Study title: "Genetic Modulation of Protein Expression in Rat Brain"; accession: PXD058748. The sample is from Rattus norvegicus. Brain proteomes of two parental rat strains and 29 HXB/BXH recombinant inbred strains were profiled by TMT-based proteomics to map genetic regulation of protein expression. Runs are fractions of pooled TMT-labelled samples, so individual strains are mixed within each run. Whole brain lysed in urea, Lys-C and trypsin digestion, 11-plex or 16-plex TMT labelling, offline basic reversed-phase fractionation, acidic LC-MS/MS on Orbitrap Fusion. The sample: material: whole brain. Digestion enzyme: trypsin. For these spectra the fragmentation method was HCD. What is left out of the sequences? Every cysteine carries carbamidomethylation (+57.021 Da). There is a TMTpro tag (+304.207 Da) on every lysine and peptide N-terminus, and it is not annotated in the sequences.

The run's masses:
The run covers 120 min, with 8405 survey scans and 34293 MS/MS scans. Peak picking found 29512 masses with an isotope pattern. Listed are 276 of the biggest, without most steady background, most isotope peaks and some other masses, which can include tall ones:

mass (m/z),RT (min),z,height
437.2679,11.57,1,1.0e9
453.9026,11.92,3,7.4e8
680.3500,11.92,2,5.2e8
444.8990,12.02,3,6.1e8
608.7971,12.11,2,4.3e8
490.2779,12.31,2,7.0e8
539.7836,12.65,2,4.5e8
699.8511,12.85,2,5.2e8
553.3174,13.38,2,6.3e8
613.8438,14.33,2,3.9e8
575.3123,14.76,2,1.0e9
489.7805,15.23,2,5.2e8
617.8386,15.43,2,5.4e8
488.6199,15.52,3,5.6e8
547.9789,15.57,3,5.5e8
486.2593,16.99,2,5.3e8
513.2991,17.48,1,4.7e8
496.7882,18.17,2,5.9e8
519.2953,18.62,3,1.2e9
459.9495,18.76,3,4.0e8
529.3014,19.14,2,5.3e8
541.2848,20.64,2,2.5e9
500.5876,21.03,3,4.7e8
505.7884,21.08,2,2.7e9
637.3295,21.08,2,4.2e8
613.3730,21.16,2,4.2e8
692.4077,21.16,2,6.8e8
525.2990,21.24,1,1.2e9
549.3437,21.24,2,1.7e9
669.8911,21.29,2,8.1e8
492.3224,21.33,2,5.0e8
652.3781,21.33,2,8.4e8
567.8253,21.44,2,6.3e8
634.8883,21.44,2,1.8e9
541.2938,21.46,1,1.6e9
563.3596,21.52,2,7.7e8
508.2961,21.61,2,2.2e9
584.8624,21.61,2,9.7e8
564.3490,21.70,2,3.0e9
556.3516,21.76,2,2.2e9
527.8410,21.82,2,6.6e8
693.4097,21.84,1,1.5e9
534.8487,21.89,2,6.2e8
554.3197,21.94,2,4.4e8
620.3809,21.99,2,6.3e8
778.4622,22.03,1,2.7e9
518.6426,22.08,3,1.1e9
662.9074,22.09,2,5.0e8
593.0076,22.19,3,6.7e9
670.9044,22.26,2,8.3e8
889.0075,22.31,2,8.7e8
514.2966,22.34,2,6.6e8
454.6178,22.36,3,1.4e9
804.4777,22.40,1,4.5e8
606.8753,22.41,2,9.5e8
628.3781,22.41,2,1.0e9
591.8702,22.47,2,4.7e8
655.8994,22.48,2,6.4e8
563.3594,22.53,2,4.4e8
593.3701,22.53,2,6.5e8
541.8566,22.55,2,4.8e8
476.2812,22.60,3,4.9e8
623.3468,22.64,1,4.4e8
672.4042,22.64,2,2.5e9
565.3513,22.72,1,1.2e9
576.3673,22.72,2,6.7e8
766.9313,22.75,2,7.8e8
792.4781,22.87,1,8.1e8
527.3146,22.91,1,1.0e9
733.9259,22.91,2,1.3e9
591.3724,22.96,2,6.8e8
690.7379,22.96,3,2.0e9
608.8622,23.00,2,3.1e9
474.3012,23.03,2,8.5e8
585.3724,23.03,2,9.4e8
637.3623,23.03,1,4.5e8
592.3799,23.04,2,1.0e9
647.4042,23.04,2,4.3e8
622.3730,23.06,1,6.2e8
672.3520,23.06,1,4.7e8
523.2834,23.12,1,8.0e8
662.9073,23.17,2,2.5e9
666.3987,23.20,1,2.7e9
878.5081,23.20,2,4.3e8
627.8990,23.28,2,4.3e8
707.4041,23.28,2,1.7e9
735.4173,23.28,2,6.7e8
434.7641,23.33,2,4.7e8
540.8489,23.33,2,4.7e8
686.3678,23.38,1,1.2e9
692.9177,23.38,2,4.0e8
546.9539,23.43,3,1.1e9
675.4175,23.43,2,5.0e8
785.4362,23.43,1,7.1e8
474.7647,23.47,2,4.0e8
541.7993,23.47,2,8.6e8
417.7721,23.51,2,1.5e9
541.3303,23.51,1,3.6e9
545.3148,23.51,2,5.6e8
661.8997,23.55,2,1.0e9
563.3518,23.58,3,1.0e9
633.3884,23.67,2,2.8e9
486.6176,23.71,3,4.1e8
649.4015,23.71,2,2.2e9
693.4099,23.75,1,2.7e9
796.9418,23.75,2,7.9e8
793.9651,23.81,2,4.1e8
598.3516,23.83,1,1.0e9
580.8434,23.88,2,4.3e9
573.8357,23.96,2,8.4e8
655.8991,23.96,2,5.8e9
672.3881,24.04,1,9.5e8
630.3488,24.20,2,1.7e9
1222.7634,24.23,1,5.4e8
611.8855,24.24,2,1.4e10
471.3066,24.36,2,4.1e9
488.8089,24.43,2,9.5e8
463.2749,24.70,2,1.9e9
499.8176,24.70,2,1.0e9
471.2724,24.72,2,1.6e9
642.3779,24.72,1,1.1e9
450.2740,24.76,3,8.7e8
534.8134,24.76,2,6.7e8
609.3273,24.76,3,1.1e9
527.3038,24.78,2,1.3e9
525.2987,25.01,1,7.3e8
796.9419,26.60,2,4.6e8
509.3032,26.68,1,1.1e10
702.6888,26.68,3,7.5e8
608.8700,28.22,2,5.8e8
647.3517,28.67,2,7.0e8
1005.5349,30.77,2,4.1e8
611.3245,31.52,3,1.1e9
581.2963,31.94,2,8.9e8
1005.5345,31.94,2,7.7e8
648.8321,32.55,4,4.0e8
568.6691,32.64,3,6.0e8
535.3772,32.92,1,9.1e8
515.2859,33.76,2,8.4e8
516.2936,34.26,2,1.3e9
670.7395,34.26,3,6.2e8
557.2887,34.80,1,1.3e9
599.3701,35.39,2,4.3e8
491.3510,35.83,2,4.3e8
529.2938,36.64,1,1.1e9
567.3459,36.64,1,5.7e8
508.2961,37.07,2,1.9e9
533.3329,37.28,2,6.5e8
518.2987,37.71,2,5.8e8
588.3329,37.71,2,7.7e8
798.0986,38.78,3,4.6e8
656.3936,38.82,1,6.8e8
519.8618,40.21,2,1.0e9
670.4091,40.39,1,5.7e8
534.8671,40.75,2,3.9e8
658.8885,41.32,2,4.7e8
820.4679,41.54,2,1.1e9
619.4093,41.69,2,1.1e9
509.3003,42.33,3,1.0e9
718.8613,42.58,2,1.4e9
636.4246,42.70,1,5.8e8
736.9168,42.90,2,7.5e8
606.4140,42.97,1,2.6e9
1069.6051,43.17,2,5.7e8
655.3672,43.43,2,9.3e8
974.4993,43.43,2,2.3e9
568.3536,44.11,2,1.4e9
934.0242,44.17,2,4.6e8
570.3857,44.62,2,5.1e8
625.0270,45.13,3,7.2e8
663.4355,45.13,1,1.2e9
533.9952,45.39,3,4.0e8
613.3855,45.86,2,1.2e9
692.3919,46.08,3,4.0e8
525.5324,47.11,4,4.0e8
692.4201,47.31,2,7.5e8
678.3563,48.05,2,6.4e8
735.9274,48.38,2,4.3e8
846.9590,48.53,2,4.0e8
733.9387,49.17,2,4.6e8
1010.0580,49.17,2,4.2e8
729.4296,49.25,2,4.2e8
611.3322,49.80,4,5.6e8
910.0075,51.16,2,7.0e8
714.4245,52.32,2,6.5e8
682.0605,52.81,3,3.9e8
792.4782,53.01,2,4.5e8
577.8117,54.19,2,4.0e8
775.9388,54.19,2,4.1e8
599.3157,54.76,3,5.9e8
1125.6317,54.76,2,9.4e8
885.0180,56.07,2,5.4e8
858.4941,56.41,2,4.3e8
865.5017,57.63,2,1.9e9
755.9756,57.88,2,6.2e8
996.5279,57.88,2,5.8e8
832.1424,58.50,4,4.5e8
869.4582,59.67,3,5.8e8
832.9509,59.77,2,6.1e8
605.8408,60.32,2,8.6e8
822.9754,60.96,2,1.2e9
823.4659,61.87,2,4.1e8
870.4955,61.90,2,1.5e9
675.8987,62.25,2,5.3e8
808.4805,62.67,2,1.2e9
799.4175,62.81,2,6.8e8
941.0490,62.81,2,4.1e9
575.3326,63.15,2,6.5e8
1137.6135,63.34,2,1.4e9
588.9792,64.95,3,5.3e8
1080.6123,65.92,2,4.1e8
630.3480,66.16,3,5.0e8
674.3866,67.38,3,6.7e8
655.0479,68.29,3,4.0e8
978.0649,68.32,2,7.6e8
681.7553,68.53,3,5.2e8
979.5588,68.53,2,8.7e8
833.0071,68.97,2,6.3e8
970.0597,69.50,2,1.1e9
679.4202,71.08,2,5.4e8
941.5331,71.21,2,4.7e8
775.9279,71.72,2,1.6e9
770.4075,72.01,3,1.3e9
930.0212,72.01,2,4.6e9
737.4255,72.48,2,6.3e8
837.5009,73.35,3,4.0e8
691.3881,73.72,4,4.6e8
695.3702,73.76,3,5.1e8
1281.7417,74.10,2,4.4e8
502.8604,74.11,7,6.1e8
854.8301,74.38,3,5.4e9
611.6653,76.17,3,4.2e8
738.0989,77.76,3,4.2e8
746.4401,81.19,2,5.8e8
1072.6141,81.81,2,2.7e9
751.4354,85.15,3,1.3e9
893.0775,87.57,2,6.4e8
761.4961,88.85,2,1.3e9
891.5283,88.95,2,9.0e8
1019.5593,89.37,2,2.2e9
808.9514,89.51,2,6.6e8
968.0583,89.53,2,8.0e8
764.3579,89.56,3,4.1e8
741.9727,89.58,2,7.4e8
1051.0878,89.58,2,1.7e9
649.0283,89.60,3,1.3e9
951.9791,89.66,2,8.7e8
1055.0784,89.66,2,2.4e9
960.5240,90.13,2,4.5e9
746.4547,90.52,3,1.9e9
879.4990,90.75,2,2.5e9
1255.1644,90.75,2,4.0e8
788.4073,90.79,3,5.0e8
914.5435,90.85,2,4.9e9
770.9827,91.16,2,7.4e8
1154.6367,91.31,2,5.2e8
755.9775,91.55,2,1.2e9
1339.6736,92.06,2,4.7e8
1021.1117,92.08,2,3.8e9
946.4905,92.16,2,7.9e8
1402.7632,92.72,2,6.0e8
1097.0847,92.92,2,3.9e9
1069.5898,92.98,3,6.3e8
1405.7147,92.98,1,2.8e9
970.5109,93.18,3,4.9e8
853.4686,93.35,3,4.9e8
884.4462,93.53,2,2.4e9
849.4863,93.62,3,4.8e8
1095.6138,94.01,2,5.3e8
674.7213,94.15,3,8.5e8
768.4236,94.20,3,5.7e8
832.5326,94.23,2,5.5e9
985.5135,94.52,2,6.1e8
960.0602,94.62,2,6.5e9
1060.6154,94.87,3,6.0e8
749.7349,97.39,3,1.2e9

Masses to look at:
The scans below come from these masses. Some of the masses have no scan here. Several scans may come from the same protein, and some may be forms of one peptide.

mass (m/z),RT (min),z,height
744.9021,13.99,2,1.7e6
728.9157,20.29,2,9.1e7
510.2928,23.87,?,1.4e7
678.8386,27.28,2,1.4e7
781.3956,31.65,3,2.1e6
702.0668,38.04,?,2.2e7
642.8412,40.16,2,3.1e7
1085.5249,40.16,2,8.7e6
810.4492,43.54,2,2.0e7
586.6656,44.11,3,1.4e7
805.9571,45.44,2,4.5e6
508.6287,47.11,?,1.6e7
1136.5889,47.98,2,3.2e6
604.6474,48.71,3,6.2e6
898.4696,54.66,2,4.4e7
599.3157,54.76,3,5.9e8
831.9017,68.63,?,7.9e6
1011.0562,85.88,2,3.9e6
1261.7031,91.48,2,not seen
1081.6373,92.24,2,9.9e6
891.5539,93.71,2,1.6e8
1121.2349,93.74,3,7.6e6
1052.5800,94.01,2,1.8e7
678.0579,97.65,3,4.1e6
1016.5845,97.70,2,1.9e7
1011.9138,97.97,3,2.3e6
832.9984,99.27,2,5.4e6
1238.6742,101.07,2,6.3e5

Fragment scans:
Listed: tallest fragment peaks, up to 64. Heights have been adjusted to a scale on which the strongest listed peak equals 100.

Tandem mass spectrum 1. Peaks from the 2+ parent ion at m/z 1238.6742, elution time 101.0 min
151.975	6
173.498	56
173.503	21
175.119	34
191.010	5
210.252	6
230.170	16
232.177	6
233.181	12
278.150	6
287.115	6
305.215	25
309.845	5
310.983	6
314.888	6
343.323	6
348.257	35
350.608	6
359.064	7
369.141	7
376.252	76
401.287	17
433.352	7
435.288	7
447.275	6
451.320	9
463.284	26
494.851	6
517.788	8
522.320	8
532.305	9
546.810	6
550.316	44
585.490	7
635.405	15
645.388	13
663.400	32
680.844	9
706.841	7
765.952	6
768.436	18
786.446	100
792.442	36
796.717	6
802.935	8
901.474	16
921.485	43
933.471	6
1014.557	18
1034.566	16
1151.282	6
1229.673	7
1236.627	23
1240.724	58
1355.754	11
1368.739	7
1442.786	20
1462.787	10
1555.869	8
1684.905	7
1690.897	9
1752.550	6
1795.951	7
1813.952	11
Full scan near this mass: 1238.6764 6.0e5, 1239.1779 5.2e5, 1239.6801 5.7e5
Fragment assignments:
175.119 y(1) +R
401.287 y(3) +LL
786.446 y(6) +QQE
901.474 y(7) +D
1014.557 y(8) +L
1240.724 y(10) +LI
1355.754 y(11) +D
1442.786 y(12) +S
1555.869 y(13) +I
1684.905 y(14) +E
1813.952 y(15) +E
376.252 b(1) +A
463.284 b(2) +S
550.316 b(3) +S
663.400 b(4) +I
792.442 b(5) +E
921.485 b(6) +E
1034.566 b(7) +I
1236.627 b(9) +SD
1462.787 b(11) +LI
1690.897 b(13) +LD
768.436 y(6)-H2O
1795.951 y(15)-H2O
532.305 b(3)-H2O
645.388 b(4)-H2O
348.257 a(1)
435.288 a(2)
522.320 a(3)
635.405 a(4)
1229.673 precursor-H2O^2
305.215 cleaved tag
Shortlist:
1. ASSIEEISDLILDQQELLR (confidence 99%)

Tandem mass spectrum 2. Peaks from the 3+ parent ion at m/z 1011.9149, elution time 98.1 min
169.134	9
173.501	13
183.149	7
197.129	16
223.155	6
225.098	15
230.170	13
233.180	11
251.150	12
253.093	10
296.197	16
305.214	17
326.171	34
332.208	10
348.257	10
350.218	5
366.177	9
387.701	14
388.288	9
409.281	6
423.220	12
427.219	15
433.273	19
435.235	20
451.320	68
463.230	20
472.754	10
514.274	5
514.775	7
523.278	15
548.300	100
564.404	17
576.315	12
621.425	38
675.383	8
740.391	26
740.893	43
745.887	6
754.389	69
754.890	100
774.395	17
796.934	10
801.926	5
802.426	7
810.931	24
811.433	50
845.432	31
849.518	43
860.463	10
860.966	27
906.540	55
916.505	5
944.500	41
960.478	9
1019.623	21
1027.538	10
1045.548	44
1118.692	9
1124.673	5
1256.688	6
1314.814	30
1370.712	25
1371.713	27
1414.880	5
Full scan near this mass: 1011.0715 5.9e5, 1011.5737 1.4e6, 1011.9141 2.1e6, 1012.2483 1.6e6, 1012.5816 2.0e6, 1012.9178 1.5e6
Fragment assignments:
451.320 y(1) +K
564.404 y(2) +L
621.425 y(3) +G
849.518 y(5) +PM
906.540 y(6) +G
1019.623 y(7) +L
1118.692 y(8) +V
1314.814 y(10) +PV
433.273 b(1) +Q
548.300 b(2) +D
774.395 b(4) +PE
845.432 b(5) +A
944.500 b(6) +V
1045.548 b(7) +T
1370.712 b(10) +PLD
754.389 b(11)^2 +H
810.931 b(12)^2 +L
860.463 b(13)^2 +V
1027.538 b(7)-H2O
801.926 b(12)-H2O^2
916.505 a(6)
169.134 int VP-CO
197.129 int VP
223.155 int HL-CO
225.098 int DH-CO
251.150 int HL
253.093 int DH
296.197 int VPV
326.171 int PLD
350.218 int HLV
366.177 int LDH
409.281 int LVPV
427.219 int TPLD
463.230 int PLDH
576.315 int PLDHL
675.383 int PLDHLV
305.214 cleaved tag
754.890 b(11)^2+i
802.426 b(12)-H2O^2+i
1371.713 b(10)+i
Shortlist:
1. QDPEAVTPLDHLVPVVLGPMGLK (confidence 99%)

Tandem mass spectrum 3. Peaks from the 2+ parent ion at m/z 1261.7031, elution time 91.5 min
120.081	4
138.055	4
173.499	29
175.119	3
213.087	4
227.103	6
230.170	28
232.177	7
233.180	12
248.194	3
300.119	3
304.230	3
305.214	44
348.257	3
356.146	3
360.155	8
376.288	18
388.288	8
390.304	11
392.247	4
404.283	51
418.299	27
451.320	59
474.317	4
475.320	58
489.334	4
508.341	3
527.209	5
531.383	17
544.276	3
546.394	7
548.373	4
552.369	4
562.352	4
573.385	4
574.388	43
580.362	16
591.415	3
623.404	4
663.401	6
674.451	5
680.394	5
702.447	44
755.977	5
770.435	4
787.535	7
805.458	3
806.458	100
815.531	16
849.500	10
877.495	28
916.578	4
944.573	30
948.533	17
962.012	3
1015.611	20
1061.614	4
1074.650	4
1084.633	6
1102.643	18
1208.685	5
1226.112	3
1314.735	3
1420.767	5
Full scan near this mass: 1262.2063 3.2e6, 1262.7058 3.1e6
Fragment assignments:
451.320 y(1) +K
580.362 y(2) +E
806.458 y(4) +PE
877.495 y(5) +A
948.533 y(6) +A
1061.614 y(7) +L
1208.685 y(8) +F
1420.767 y(10) +PD
404.283 b(1) +V
475.320 b(2) +A
574.388 b(3) +V
702.447 b(4) +Q
815.531 b(5) +L
944.573 b(6) +E
1015.611 b(7) +A
1102.643 b(8) +S
562.352 y(2)-H2O
1084.633 b(8)-H2O
376.288 a(1)
546.394 a(3)
674.451 a(4)
787.535 a(5)
916.578 a(6)
1074.650 a(8)
213.087 int PD
227.103 int PE
300.119 int SPD
356.146 int PEE
360.155 int PDF
544.276 int PDFLA
120.081 Imm-F
305.214 cleaved tag
Shortlist:
1. VAVQLEASPDFLAAPEEK (confidence 99%)

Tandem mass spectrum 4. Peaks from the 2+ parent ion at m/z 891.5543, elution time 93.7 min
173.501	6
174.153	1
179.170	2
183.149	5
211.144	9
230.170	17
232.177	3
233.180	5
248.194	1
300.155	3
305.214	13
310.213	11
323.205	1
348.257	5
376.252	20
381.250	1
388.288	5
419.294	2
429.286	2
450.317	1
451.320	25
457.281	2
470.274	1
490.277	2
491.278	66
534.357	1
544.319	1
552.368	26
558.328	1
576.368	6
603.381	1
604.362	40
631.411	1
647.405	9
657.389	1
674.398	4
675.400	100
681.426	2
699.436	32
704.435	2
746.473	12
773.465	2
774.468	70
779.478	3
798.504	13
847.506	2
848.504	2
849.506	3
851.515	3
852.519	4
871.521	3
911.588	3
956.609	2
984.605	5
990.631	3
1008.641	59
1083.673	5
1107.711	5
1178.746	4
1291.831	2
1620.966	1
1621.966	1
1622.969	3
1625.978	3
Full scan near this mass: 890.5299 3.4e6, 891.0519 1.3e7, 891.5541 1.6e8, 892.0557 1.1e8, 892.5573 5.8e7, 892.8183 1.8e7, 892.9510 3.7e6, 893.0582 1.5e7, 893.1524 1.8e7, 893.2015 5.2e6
Fragment assignments:
451.320 y(1) +K
552.368 y(2) +T
699.436 y(3) +F
798.504 y(4) +V
911.588 y(5) +L
1008.641 y(6) +P
1107.711 y(7) +V
1178.746 y(8) +A
1291.831 y(9) +I
376.252 b(1) +A
491.278 b(2) +D
604.362 b(3) +I
675.400 b(4) +A
774.468 b(5) +V
871.521 b(6) +P
984.605 b(7) +L
1083.673 b(8) +V
534.357 y(2)-H2O
681.426 y(3)-H2O
990.631 y(6)-H2O
657.389 b(4)-H2O
348.257 a(1)
576.368 a(3)
647.405 a(4)
746.473 a(5)
956.609 a(7)
183.149 int PL-CO
211.144 int PL
300.155 int DIA
310.213 int VPL
381.250 int IAVP
457.281 int PLVF
558.328 int PLVFT
305.214 cleaved tag
Shortlist:
1. ADIAVPLVFTK (confidence 99%)

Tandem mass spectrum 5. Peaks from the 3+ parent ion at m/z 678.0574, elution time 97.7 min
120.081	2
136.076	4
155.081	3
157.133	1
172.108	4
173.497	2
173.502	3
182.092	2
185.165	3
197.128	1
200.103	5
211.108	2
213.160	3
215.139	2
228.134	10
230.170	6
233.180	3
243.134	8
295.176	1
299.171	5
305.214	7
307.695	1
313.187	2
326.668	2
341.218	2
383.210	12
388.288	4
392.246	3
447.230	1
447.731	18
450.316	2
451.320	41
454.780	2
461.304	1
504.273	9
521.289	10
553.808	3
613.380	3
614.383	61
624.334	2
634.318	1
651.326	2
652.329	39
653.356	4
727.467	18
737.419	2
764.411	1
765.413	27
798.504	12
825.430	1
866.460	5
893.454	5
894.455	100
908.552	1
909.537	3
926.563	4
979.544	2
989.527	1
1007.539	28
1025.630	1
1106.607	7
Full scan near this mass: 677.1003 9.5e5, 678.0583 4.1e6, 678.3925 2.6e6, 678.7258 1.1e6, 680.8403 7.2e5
Fragment assignments:
451.320 y(1) +K
614.383 y(2) +Y
307.695 y(2)^2
727.467 y(3) +I
798.504 y(4) +A
926.563 y(5) +Q
1025.630 y(6) +V
392.246 b(1) +S
521.289 b(2) +E
652.329 b(3) +M
765.413 b(4) +L
894.455 b(5) +E
1007.539 b(6) +I
1106.607 b(7) +V
909.537 y(5)-NH3
634.318 b(3)-H2O
989.527 b(6)-H2O
624.334 a(3)
737.419 a(4)
866.460 a(5)
979.544 a(6)
172.108 int QA-CO
185.165 int IV-CO
200.103 int QA
213.160 int IV
215.139 int LE-CO
228.134 int VQ
243.134 int LE
299.171 int VQA
313.187 int QAI
341.218 int IVQ
136.076 Imm-Y
305.214 cleaved tag
Shortlist:
1. SEMLEIVQAIYK (confidence 99%)

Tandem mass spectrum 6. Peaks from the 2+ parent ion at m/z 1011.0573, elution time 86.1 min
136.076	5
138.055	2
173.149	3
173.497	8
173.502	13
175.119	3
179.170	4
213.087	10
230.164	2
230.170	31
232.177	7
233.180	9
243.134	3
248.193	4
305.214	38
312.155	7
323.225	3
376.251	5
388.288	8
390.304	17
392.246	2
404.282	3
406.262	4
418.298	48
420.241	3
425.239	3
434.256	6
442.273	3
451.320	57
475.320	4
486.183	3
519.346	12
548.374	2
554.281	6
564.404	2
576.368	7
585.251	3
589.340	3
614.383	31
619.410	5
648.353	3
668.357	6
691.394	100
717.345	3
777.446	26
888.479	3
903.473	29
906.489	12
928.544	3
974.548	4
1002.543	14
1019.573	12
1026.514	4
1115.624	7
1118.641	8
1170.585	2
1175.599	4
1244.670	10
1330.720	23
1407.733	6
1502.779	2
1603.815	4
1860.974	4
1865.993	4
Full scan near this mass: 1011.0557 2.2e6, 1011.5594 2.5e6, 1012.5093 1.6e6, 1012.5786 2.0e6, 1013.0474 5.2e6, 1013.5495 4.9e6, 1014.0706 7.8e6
Fragment assignments:
451.320 y(1) +K
614.383 y(2) +Y
777.446 y(3) +Y
906.489 y(4) +E
1019.573 y(5) +L
1118.641 y(6) +V
1330.720 y(8) +PD
1502.779 y(10) +GD
1603.815 y(11) +T
418.298 b(1) +L
519.346 b(2) +T
576.368 b(3) +G
691.394 b(4) +D
903.473 b(6) +PD
1002.543 b(7) +V
1115.624 b(8) +L
1244.670 b(9) +E
1407.733 b(10) +Y
888.479 y(4)-H2O
390.304 a(1)
548.374 a(3)
974.548 a(7)
213.087 int DP
243.134 int LE
312.155 int PDV
425.239 int PDVL
554.281 int PDVLE
717.345 int PDVLEY
136.076 Imm-Y
305.214 cleaved tag
Shortlist:
1. LTGDPDVLEYYK (confidence 99%)

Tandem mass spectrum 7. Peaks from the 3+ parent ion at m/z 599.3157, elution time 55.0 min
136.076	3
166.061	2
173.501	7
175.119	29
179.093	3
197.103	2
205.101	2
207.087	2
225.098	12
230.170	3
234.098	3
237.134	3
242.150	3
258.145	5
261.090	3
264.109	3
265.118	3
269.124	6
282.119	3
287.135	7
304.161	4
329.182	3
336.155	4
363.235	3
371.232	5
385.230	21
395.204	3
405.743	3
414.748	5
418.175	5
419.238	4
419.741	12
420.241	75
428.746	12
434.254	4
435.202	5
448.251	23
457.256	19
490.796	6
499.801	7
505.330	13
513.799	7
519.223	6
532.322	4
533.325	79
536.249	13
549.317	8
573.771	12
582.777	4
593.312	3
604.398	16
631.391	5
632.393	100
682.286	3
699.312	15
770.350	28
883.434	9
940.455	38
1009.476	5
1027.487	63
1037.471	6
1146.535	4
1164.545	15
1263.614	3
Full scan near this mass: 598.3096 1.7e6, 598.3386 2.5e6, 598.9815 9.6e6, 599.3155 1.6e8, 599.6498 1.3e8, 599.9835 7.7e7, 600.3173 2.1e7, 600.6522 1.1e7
Fragment assignments:
175.119 y(1) +R
304.161 y(2) +E
435.202 y(3) +M
536.249 y(4) +T
699.312 y(5) +Y
770.350 y(6) +A
883.434 y(7) +L
940.455 y(8) +G
1027.487 y(9) +S
1164.545 y(10) +H
582.777 y(10)^2
1263.614 y(11) +V
420.241 b(1) +D
533.325 b(2) +I
632.393 b(3) +V
385.230 b(4)^2 +H
428.746 b(5)^2 +S
457.256 b(6)^2 +G
513.799 b(7)^2 +L
549.317 b(8)^2 +A
287.135 y(2)-NH3
418.175 y(3)-NH3
519.223 y(4)-NH3
682.286 y(5)-NH3
1009.476 y(9)-H2O
1146.535 y(10)-H2O
573.771 y(10)-H2O^2
419.741 b(5)-H2O^2
448.251 b(6)-H2O^2
505.330 a(2)
604.398 a(3)
593.312 precursor-H2O^3
197.103 int HS-CO
207.087 int HS-H2O
225.098 int HS
237.134 int VH
242.150 int GLA
258.145 int SGL
261.090 int ME
264.109 int HSG-H2O
265.118 int YT
282.119 int HSG
329.182 int SGLA
336.155 int AYT
395.204 int HSGL
136.076 Imm-Y
Shortlist:
1. DIVHSGLAYTMER (confidence 99%)

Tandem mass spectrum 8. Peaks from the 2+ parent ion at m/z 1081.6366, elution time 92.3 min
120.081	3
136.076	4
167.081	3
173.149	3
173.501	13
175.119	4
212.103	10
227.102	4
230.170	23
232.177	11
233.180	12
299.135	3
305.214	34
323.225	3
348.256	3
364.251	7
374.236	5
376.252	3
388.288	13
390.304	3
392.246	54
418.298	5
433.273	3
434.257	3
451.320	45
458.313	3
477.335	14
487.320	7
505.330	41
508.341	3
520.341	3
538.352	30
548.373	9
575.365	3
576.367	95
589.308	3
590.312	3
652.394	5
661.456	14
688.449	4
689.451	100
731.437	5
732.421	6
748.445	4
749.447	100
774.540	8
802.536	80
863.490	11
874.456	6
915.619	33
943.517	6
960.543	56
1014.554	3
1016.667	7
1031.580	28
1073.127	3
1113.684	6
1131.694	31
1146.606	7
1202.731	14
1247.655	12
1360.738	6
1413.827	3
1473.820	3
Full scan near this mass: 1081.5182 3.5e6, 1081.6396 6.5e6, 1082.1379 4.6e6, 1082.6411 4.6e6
Fragment assignments:
451.320 y(1) +K
538.352 y(2) +S
652.394 y(3) +N
749.447 y(4) +P
863.490 y(5) +N
960.543 y(6) +P
1031.580 y(7) +A
1146.606 y(8) +D
1247.655 y(9) +T
1360.738 y(10) +L
1473.820 y(11) +L
392.246 b(1) +S
505.330 b(2) +I
576.367 b(3) +A
689.451 b(4) +L
802.536 b(5) +L
915.619 b(6) +L
1016.667 b(7) +T
1131.694 b(8) +D
1202.731 b(9) +A
1413.827 b(11) +PN
520.341 y(2)-H2O
731.437 y(4)-H2O
732.421 y(4)-NH3
943.517 y(6)-NH3
1014.554 y(7)-NH3
487.320 b(2)-H2O
1113.684 b(8)-H2O
364.251 a(1)
477.335 a(2)
548.373 a(3)
661.456 a(4)
774.540 a(5)
1073.127 precursor-NH3^2
212.103 int PN
299.135 int PNS
305.214 cleaved tag
Shortlist:
1. SIALLLTDAPNPNSK (confidence 99%)

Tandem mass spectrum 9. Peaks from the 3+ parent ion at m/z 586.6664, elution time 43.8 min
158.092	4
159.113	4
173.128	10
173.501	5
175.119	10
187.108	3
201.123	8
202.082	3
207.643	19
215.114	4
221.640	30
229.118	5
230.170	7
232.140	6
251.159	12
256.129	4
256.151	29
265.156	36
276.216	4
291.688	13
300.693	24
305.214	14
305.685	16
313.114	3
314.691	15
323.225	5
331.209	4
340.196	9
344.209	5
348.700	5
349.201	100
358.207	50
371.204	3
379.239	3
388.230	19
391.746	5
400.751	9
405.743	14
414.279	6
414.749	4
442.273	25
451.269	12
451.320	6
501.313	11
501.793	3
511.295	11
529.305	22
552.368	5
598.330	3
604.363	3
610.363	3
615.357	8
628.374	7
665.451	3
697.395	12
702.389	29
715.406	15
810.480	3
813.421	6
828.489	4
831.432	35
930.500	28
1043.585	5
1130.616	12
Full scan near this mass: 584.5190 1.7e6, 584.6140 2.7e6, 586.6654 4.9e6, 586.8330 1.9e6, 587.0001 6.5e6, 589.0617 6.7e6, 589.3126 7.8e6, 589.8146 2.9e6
Fragment assignments:
175.119 y(1) +R
232.140 y(2) +G
331.209 y(3) +V
388.230 y(4) +G
501.313 y(5) +L
251.159 y(5)^2
615.357 y(6) +N
702.389 y(7) +S
831.432 y(8) +E
930.500 y(9) +V
1043.585 y(10) +I
1130.616 y(11) +S
442.273 b(1) +H
221.640 b(1)^2
529.305 b(2) +S
265.156 b(2)^2
628.374 b(3) +V
314.691 b(3)^2
715.406 b(4) +S
358.207 b(4)^2
828.489 b(5) +I
414.749 b(5)^2
158.092 y(1)-NH3
215.114 y(2)-NH3
371.204 y(4)-NH3
598.330 y(6)-NH3
813.421 y(8)-H2O
511.295 b(2)-H2O
256.151 b(2)-H2O^2
610.363 b(3)-H2O
305.685 b(3)-H2O^2
697.395 b(4)-H2O
349.201 b(4)-H2O^2
810.480 b(5)-H2O
405.743 b(5)-H2O^2
414.279 a(1)
159.113 int SV-CO
173.128 int SI-CO
187.108 int SV
201.123 int SI
202.082 int SN
229.118 int VE
305.214 cleaved tag
Shortlist:
1. HSVSIVESNLGVGR (confidence 99%)

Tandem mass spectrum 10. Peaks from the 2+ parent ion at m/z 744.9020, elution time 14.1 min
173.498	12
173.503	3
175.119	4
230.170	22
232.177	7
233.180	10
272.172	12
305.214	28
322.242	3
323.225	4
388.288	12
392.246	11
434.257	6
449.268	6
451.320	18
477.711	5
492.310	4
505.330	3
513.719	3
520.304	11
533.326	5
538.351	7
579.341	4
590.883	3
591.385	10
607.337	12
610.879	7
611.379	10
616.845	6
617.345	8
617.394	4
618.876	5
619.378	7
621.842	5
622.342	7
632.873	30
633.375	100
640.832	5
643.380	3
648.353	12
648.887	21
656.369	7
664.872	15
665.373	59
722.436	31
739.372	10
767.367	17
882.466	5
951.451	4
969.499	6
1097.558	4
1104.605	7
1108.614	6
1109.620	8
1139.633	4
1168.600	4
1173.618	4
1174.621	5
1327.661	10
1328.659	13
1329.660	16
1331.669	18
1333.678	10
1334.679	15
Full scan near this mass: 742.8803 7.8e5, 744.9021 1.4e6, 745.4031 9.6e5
Fragment assignments:
451.320 y(1) +K
538.351 y(2) +S
722.436 y(4) +PS
882.466 y(5) +C
969.499 y(6) +S
1097.558 y(8) +GA
392.246 b(1) +S
449.268 b(2) +G
520.304 b(3) +A
607.337 b(4) +S
767.367 b(5) +C
951.451 b(7) +PS
492.310 a(3)
579.341 a(4)
739.372 a(5)
305.214 cleaved tag
Shortlist:
1. SGASCPSSK (confidence 99%)

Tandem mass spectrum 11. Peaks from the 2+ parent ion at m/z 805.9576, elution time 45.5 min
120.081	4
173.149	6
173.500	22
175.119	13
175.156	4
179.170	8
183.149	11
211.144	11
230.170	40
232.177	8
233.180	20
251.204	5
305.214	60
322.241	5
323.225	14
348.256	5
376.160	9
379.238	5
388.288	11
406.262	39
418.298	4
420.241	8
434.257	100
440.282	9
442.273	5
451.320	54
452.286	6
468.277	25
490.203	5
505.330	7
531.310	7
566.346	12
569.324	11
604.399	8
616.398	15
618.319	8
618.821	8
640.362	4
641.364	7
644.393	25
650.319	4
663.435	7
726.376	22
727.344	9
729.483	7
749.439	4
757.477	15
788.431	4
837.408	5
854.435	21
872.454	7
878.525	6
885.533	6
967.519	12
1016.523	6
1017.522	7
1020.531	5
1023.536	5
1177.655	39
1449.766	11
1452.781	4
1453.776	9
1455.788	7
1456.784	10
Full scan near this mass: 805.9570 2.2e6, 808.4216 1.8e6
Fragment assignments:
451.320 y(1) +K
566.346 y(2) +D
726.376 y(3) +C
854.435 y(4) +Q
967.519 y(5) +L
1177.655 y(7) +PL
434.257 b(1) +E
531.310 b(2) +P
644.393 b(3) +L
757.477 b(4) +L
885.533 b(5) +Q
837.408 y(4)-NH3
406.262 a(1)
616.398 a(3)
729.483 a(4)
183.149 int PL-CO
211.144 int PL
452.286 int PLLQ
727.344 int PLLQCD
305.214 cleaved tag
Shortlist:
1. EPLLQCDK (confidence 99%)

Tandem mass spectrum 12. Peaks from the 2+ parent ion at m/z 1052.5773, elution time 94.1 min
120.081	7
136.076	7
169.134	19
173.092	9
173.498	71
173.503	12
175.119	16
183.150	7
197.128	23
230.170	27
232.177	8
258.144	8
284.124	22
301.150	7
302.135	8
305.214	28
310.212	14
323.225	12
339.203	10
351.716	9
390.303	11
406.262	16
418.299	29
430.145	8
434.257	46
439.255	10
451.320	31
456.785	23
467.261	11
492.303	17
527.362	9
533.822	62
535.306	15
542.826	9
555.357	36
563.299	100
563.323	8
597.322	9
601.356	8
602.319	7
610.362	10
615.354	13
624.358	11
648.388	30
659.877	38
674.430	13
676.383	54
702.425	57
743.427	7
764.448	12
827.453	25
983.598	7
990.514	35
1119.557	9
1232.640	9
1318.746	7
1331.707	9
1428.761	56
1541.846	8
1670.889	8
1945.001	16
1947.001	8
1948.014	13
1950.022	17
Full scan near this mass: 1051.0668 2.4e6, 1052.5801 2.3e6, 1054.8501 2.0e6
Fragment assignments:
175.119 y(1) +R
827.453 y(6)
990.514 y(7) +Y
1119.557 y(8) +E
1232.640 y(9) +L
1331.707 y(10) +V
1428.761 y(11) +P
1541.846 y(12) +I
1670.889 y(13) +E
434.257 b(1) +E
563.299 b(2) +E
676.383 b(3) +I
406.262 a(1)
535.306 a(2)
648.388 a(3)
310.212 int IPV
339.203 int PLQ
439.255 int EIPV
467.261 int PLQQ
602.319 int PVLEY
136.076 Imm-Y
305.214 cleaved tag
Shortlist:
1. EEIPVLEYPLQQWR (confidence 99%)

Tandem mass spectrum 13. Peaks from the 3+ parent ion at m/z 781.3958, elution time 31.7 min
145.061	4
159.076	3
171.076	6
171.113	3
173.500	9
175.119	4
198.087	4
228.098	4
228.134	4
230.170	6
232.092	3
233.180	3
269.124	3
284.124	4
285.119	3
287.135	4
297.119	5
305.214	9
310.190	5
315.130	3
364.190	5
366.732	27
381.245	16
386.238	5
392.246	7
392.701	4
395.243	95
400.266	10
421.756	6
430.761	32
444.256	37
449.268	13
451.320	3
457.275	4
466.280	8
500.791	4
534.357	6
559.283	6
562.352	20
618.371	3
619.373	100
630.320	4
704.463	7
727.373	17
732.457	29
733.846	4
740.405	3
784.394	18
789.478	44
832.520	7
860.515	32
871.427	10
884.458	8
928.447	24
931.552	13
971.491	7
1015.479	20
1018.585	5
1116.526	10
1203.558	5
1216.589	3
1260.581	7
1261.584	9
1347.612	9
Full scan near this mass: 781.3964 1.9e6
Fragment assignments:
175.119 y(1) +R
392.246 b(1) +S
449.268 b(2) +G
562.352 b(3) +L
619.373 b(4) +G
732.457 b(5) +L
789.478 b(6) +G
860.515 b(7) +A
931.552 b(8) +A
1018.585 b(9) +S
444.256 y(4)-CH4SO
559.283 y(5)-CH4SO
630.320 y(6)-CH4SO
727.373 y(7)-CH4SO
784.394 y(8)-CH4SO
871.427 y(9)-CH4SO
928.447 y(10)-CH4SO
1015.479 y(11)-CH4SO
1116.526 y(12)-CH4SO
1203.558 y(13)-CH4SO
1260.581 y(14)-CH4SO
1347.612 y(15)-CH4SO
534.357 a(3)
704.463 a(5)
832.520 a(7)
228.134 int GLG
232.092 int SGS
284.124 int PAD
287.135 int GAAS
305.214 cleaved tag
1261.584 y(14)-CH4SO+i
Shortlist:
1. SGLGLGAASGSTSGSGPADSVM[+15.9949]R (confidence 90%)

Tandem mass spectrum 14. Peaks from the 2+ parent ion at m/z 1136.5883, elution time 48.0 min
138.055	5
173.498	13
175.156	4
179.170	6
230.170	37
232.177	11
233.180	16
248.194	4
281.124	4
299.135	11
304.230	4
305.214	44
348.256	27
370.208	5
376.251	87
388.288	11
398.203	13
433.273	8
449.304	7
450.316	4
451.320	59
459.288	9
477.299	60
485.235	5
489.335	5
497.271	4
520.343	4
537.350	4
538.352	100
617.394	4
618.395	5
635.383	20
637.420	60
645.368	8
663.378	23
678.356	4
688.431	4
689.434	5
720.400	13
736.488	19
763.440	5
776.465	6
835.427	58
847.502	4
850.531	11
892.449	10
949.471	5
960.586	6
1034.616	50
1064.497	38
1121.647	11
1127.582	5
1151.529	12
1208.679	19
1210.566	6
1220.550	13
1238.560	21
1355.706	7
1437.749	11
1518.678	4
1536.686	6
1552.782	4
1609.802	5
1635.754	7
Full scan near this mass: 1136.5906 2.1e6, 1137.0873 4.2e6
Fragment assignments:
451.320 y(1) +K
538.352 y(2) +S
637.420 y(3) +V
736.488 y(4) +V
850.531 y(5) +N
1034.616 y(7) +PS
1121.647 y(8) +S
1208.679 y(9) +S
1437.749 y(12) +GGD
1552.782 y(13) +D
1609.802 y(14) +G
376.251 b(1) +A
477.299 b(2) +T
663.378 b(3) +W
720.400 b(4) +G
835.427 b(5) +D
892.449 b(6) +G
949.471 b(7) +G
1064.497 b(8) +D
1151.529 b(9) +S
1238.560 b(10) +S
1536.686 b(13) +PSN
1635.754 b(14) +V
520.343 y(2)-H2O
459.288 b(2)-H2O
645.368 b(3)-H2O
1220.550 b(10)-H2O
1518.678 b(13)-H2O
348.256 a(1)
449.304 a(2)
635.383 a(3)
1210.566 a(10)
1127.582 precursor-H2O^2
281.124 int PSN-H2O
299.135 int PSN
398.203 int PSNV
497.271 int PSNVV
305.214 cleaved tag
Shortlist:
1. ATWGDGGDSSPSNVVSK (confidence 99%)

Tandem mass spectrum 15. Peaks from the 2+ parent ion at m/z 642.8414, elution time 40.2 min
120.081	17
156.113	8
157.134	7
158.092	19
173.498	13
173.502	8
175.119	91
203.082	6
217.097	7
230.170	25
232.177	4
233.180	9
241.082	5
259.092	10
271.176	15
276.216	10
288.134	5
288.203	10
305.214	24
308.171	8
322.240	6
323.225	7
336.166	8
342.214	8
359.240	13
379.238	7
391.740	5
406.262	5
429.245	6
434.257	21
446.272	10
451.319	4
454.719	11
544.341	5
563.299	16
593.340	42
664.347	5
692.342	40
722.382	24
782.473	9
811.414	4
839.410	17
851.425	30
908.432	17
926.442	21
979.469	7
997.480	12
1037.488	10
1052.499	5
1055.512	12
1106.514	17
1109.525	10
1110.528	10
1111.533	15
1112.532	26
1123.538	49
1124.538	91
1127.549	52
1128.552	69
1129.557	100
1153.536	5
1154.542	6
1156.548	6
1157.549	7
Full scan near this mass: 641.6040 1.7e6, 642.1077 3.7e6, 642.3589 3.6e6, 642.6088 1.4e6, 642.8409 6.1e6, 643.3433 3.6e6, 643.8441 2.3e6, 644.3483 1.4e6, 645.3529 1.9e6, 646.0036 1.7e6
Fragment assignments:
175.119 y(1) +R
288.203 y(2) +L
359.240 y(3) +A
446.272 y(4) +S
593.340 y(5) +F
722.382 y(6) +E
851.425 y(7) +E
434.257 b(1) +E
563.299 b(2) +E
692.342 b(3) +E
839.410 b(4) +F
926.442 b(5) +S
997.480 b(6) +A
158.092 y(1)-NH3
271.176 y(2)-NH3
342.214 y(3)-NH3
429.245 y(4)-NH3
908.432 b(5)-H2O
979.469 b(6)-H2O
406.262 a(1)
664.347 a(3)
811.414 a(4)
120.081 Imm-F
305.214 cleaved tag
Shortlist:
1. EEEFSALR (confidence 99%)

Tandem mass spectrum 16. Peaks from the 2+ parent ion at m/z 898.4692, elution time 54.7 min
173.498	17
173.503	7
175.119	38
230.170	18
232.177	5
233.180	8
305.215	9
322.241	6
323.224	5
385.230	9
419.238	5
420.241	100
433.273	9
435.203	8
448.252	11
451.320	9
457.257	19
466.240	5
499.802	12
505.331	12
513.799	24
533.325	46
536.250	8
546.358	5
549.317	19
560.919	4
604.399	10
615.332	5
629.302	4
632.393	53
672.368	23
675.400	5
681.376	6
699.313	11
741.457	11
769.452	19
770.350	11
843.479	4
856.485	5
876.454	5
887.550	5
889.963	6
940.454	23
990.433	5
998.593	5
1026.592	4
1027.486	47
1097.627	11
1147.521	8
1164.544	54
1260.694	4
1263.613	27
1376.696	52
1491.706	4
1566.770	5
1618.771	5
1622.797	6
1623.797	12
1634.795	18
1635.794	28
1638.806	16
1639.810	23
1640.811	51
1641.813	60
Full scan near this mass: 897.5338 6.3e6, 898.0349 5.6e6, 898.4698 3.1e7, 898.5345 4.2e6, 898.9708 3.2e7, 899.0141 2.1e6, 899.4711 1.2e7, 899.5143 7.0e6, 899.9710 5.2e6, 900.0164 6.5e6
The same neutral mass as scan 7, at another charge and at about the same time. Shared peaks include that scan's y(3), y(4), y(5), y(6), y(8), y(9), y(10) and y(11).
Fragment assignments:
175.119 y(1) +R
435.203 y(3) +ME
536.250 y(4) +T
699.313 y(5) +Y
770.350 y(6) +A
940.454 y(8) +GL
1027.486 y(9) +S
1164.544 y(10) +H
1263.613 y(11) +V
1376.696 y(12) +I
420.241 b(1) +D
533.325 b(2) +I
632.393 b(3) +V
769.452 b(4) +H
856.485 b(5) +S
457.257 b(6)^2 +G
1026.592 b(7) +L
513.799 b(7)^2
1097.627 b(8) +A
549.317 b(8)^2
1260.694 b(9) +Y
681.376 b(10)^2 +T
1147.521 y(10)-NH3
448.252 b(6)-H2O^2
672.368 b(10)-H2O^2
505.331 a(2)
604.399 a(3)
741.457 a(4)
998.593 a(7)
889.963 precursor-NH3^2
305.215 cleaved tag
Shortlist:
1. DIVHSGLAYTMER (confidence 99%)

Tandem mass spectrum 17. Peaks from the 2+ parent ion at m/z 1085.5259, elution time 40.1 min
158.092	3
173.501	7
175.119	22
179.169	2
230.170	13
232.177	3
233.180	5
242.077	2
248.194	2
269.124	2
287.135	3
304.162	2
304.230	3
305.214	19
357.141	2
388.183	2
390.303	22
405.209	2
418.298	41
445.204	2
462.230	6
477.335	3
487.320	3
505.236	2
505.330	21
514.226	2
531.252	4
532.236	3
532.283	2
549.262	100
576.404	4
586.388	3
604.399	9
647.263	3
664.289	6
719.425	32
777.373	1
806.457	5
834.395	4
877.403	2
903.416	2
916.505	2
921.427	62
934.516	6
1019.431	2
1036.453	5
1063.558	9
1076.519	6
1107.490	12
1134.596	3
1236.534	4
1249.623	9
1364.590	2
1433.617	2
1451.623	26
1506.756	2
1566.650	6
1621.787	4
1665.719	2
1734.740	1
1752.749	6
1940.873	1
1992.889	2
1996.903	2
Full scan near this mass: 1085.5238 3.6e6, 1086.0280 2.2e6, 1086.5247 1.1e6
Fragment assignments:
175.119 y(1) +R
304.162 y(2) +E
405.209 y(3) +T
462.230 y(4) +G
549.262 y(5) +S
664.289 y(6) +D
777.373 y(7) +L
834.395 y(8) +G
921.427 y(9) +S
1036.453 y(10) +D
1107.490 y(11) +A
1236.534 y(12) +E
1364.590 y(13) +Q
1451.623 y(14) +S
1566.650 y(15) +D
1665.719 y(16) +V
1752.749 y(17) +S
418.298 b(1) +L
505.330 b(2) +S
604.399 b(3) +V
719.425 b(4) +D
806.457 b(5) +S
934.516 b(6) +Q
1063.558 b(7) +E
1134.596 b(8) +A
1249.623 b(9) +D
1506.756 b(12) +SGL
1621.787 b(13) +D
158.092 y(1)-NH3
287.135 y(2)-NH3
388.183 y(3)-NH3
445.204 y(4)-NH3
531.252 y(5)-H2O
532.236 y(5)-NH3
647.263 y(6)-NH3
903.416 y(9)-H2O
1019.431 y(10)-NH3
1433.617 y(14)-H2O
1734.740 y(17)-H2O
487.320 b(2)-H2O
586.388 b(3)-H2O
916.505 b(6)-H2O
390.303 a(1)
477.335 a(2)
576.404 a(3)
1076.519 precursor-H2O^2
305.214 cleaved tag
Shortlist:
1. LSVDSQEADSGLDSGTER (confidence 99%)

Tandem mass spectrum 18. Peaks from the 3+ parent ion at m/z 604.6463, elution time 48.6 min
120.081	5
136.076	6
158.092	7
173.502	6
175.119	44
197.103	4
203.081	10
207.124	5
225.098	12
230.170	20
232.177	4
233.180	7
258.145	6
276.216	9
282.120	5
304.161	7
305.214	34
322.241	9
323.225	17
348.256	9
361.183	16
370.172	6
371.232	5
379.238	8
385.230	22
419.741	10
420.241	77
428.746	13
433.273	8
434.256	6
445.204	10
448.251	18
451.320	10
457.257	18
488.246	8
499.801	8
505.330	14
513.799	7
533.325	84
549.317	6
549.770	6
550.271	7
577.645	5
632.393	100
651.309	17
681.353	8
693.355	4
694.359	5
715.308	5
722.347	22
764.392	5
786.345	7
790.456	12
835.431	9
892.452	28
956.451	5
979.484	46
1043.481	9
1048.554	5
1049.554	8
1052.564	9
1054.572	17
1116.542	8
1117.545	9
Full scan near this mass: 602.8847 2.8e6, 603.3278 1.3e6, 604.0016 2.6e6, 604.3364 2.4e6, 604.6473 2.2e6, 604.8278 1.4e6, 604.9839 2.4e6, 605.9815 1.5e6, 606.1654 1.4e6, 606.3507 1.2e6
Relative to scan 7, the neutral mass is about 15.99 Da heavier. Shared peaks include scan 7's b(3), b(4)^2, b(5)^2, b(6)^2, b(7)^2, b(8)^2, y(1) and y(2). Shifted by that mass: scan 7's y(5) to 715.308, y(6) to 786.345, y(8) to 956.451, y(9) to 1043.481.
Fragment assignments:
175.119 y(1) +R
304.161 y(2) +E
715.308 y(5) +YTM[+15.9949]
786.345 y(6) +A
956.451 y(8) +GL
1043.481 y(9) +S
420.241 b(1) +D
533.325 b(2) +I
632.393 b(3) +V
385.230 b(4)^2 +H
428.746 b(5)^2 +S
457.257 b(6)^2 +G
513.799 b(7)^2 +L
549.317 b(8)^2 +A
158.092 y(1)-NH3
488.246 y(4)-CH4SO
651.309 y(5)-CH4SO
722.347 y(6)-CH4SO
835.431 y(7)-CH4SO
892.452 y(8)-CH4SO
979.484 y(9)-CH4SO
1116.542 y(10)-CH4SO
419.741 b(5)-H2O^2
448.251 b(6)-H2O^2
505.330 a(2)
197.103 int HS-CO
225.098 int HS
258.145 int SGL
282.120 int HSG
136.076 Imm-Y
305.214 cleaved tag
1117.545 y(10)-CH4SO+i
Shortlist:
1. DIVHSGLAYTM[+15.9949]ER (confidence 99%)

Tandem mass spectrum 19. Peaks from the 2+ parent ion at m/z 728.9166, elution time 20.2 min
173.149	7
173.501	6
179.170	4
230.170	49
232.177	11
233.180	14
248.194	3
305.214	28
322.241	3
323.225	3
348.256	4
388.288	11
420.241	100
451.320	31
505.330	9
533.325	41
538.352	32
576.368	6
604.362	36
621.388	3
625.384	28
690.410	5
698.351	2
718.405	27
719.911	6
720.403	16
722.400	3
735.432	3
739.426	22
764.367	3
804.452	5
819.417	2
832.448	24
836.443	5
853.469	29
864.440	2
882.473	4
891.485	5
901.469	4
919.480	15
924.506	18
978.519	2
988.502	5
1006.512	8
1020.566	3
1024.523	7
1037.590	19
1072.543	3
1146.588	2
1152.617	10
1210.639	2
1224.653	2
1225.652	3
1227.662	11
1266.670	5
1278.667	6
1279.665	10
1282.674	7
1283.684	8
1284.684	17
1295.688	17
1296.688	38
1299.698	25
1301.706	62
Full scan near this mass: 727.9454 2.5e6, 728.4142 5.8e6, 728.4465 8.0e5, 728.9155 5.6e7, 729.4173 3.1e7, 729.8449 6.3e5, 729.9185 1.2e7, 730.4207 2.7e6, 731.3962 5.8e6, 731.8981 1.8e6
Fragment assignments:
451.320 y(1) +K
538.352 y(2) +S
625.384 y(3) +S
739.426 y(4) +N
853.469 y(5) +N
924.506 y(6) +A
1037.590 y(7) +L
420.241 b(1) +D
533.325 b(2) +L
604.362 b(3) +A
718.405 b(4) +N
832.448 b(5) +N
919.480 b(6) +S
1006.512 b(7) +S
722.400 y(4)-NH3
836.443 y(5)-NH3
1020.566 y(7)-NH3
901.469 b(6)-H2O
988.502 b(7)-H2O
505.330 a(2)
576.368 a(3)
690.410 a(4)
804.452 a(5)
891.485 a(6)
978.519 a(7)
719.911 precursor-H2O^2
720.403 precursor-NH3^2
305.214 cleaved tag
Shortlist:
1. DLANNSSK (confidence 99%)

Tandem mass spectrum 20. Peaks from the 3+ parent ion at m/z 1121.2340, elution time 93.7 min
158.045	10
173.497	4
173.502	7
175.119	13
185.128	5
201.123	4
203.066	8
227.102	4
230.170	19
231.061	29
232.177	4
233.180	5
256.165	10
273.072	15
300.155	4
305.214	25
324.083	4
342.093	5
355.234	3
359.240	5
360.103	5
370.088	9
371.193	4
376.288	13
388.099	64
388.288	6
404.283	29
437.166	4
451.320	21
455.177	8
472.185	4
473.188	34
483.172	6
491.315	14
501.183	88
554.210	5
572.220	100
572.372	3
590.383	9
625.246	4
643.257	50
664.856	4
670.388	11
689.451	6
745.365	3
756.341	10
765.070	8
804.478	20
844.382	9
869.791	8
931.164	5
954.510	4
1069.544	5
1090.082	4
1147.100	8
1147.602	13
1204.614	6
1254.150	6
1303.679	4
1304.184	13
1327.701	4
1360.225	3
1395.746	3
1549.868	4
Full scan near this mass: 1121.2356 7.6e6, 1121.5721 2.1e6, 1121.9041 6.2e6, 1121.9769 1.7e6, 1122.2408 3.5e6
Fragment assignments:
175.119 y(1) +R
359.240 y(3) +AI
670.388 y(6) +PVD
1549.868 y(14)
844.382 b(4)
305.214 cleaved tag
Shortlist:
1. CYESPPSSPEM[+15.9949]NIPSLNNQLLPVDAIR (confidence 60%)
2. PEPCPSPEPRPRPRPDPCPSPEPRPR (confidence 10%)
Different peptides fit this precursor.

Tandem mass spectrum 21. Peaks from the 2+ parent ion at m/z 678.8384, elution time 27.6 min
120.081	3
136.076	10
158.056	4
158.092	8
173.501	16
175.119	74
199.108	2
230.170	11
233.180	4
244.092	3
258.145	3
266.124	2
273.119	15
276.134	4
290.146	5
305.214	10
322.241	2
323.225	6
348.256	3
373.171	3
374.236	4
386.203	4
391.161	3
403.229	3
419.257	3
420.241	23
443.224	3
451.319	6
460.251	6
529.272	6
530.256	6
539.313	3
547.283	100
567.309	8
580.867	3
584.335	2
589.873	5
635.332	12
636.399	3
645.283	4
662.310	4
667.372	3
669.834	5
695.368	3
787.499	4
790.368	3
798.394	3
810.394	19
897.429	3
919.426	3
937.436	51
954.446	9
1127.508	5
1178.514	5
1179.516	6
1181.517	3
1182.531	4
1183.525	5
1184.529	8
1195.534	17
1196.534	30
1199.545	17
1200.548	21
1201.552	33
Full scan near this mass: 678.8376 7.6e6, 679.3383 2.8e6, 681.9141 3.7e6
Fragment assignments:
175.119 y(1) +R
290.146 y(2) +D
403.229 y(3) +L
460.251 y(4) +G
547.283 y(5) +S
662.310 y(6) +D
790.368 y(7) +Q
937.436 y(8) +F
420.241 b(1) +D
567.309 b(2) +F
695.368 b(3) +Q
810.394 b(4) +D
897.429 b(5) +S
954.446 b(6) +G
158.092 y(1)-NH3
273.119 y(2)-NH3
386.203 y(3)-NH3
443.224 y(4)-NH3
529.272 y(5)-H2O
530.256 y(5)-NH3
645.283 y(6)-NH3
919.426 y(8)-H2O
539.313 a(2)
667.372 a(3)
669.834 precursor-H2O^2
244.092 int QD
258.145 int SGL
276.134 int FQ
373.171 int DSGL
391.161 int FQD
120.081 Imm-F
305.214 cleaved tag
Shortlist:
1. DFQDSGLDR (confidence 99%)

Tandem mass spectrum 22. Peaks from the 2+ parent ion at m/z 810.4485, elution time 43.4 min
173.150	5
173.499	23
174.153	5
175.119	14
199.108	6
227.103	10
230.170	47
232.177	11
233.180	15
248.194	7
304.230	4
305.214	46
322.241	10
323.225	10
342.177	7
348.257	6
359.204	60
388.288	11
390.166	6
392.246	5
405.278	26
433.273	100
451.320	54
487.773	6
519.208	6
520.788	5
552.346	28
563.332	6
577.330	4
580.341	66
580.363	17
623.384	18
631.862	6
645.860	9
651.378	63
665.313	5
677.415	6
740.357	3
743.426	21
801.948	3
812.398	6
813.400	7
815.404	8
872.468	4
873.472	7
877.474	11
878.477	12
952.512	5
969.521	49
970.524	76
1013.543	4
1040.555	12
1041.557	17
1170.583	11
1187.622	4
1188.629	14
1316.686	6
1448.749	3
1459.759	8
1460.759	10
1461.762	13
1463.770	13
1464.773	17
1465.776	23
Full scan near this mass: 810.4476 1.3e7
Fragment assignments:
451.320 y(1) +K
580.363 y(2) +E
743.426 y(3) +Y
872.468 y(4) +E
969.521 y(5) +P
520.788 y(6)^2 +A
1187.622 y(7) +F
433.273 b(1) +Q
580.341 b(2) +F
651.378 b(3) +A
877.474 b(5) +PE
563.332 y(2)-NH3
405.278 a(1)
552.346 a(2)
623.384 a(3)
199.108 int PE-CO
227.103 int PE
390.166 int PEY
519.208 int PEYE
305.214 cleaved tag
878.477 b(5)+i
Shortlist:
1. QFAPEYEK (confidence 99%)

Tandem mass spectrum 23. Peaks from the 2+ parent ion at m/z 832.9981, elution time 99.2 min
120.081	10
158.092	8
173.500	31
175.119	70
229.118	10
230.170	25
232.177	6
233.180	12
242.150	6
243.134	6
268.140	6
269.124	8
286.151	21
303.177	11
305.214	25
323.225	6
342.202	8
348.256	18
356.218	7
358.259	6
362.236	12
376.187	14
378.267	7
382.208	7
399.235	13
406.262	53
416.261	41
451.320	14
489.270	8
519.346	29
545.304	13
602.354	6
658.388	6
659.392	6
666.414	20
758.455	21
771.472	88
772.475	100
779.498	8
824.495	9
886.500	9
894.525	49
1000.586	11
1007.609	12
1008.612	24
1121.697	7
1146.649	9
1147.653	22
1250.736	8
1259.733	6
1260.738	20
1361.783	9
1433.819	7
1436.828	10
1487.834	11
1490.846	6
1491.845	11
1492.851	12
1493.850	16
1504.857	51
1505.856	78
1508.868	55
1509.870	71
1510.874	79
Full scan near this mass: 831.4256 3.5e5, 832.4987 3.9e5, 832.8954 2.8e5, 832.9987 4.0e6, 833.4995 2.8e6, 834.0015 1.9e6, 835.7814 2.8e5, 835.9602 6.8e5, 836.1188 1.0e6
Fragment assignments:
175.119 y(1) +R
303.177 y(2) +Q
416.261 y(3) +L
545.304 y(4) +E
658.388 y(5) +I
771.472 y(6) +L
886.500 y(7) +D
1146.649 y(9) +FL
1259.733 y(10) +I
406.262 b(1) +T
519.346 b(2) +I
666.414 b(3) +F
779.498 b(4) +L
894.525 b(5) +D
1007.609 b(6) +L
158.092 y(1)-NH3
286.151 y(2)-NH3
399.235 y(3)-NH3
378.267 a(1)
342.202 int LDL
356.218 int LIE
376.187 int FLD
489.270 int IFLD
120.081 Imm-F
305.214 cleaved tag
Shortlist:
1. TIFLDLIELQR (confidence 99%)

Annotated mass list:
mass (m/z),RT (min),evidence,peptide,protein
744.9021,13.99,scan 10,SGASCPSSK,Usp32
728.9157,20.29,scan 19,DLANNSSK,Hadha
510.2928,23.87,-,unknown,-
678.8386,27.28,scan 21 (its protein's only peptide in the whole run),DFQDSGLDR,Tbcc (rests on one peptide)
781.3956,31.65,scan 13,SGLGLGAASGSTSGSGPADSVM[+15.9949]R,Map6
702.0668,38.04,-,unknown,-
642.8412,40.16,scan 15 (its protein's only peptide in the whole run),EEEFSALR,Hip1 (rests on one peptide)
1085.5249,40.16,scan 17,LSVDSQEADSGLDSGTER,Arhgef11
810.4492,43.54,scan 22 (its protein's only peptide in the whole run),QFAPEYEK,Pdia4 (rests on one peptide)
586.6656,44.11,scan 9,HSVSIVESNLGVGR,Rapgef2
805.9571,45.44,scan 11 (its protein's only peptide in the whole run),EPLLQCDK,Cacna2d3 (rests on one peptide)
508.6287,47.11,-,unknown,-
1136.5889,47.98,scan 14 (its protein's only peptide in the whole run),ATWGDGGDSSPSNVVSK,Snap23 (rests on one peptide)
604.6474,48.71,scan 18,DIVHSGLAYTM[+15.9949]ER,Glud1
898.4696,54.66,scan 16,DIVHSGLAYTMER,Glud1
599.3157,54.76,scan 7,DIVHSGLAYTMER,Glud1
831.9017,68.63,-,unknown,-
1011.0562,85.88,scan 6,LTGDPDVLEYYK,Gab1
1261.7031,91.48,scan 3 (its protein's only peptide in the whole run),VAVQLEASPDFLAAPEEK,A2m (rests on one peptide)
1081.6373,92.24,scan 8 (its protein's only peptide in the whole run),SIALLLTDAPNPNSK,Synpo2 (rests on one peptide)
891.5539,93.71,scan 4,ADIAVPLVFTK,Map6
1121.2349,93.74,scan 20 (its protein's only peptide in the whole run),CYESPPSSPEM[+15.9949]NIPSLNNQLLPVDAIR (uncertain),"Pals2, if the peptide is right (rests on one peptide)"
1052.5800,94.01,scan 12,EEIPVLEYPLQQWR,Acox3
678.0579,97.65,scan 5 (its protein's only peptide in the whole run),SEMLEIVQAIYK,Hpcal1 (rests on one peptide)
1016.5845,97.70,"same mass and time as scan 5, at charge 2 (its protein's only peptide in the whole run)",SEMLEIVQAIYK,Hpcal1 (rests on one peptide)
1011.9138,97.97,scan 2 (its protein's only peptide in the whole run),QDPEAVTPLDHLVPVVLGPMGLK,Casp9 (rests on one peptide)
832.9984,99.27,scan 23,TIFLDLIELQR,Acox3
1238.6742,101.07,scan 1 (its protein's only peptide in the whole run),ASSIEEISDLILDQQELLR,Slc4a8 (rests on one peptide)

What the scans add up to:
- Scans 4 and 13: 2 peptides of Microtubule-associated protein 6 (Map6, Q63560). These scans cover residues 22-32 and 98-120 of its 952 residues.
- Scans 12 and 23: 2 peptides of Peroxisomal acyl-coenzyme A oxidase 3 (Acox3, Q63448). These scans cover residues 342-355 and 372-382 of its 700 residues.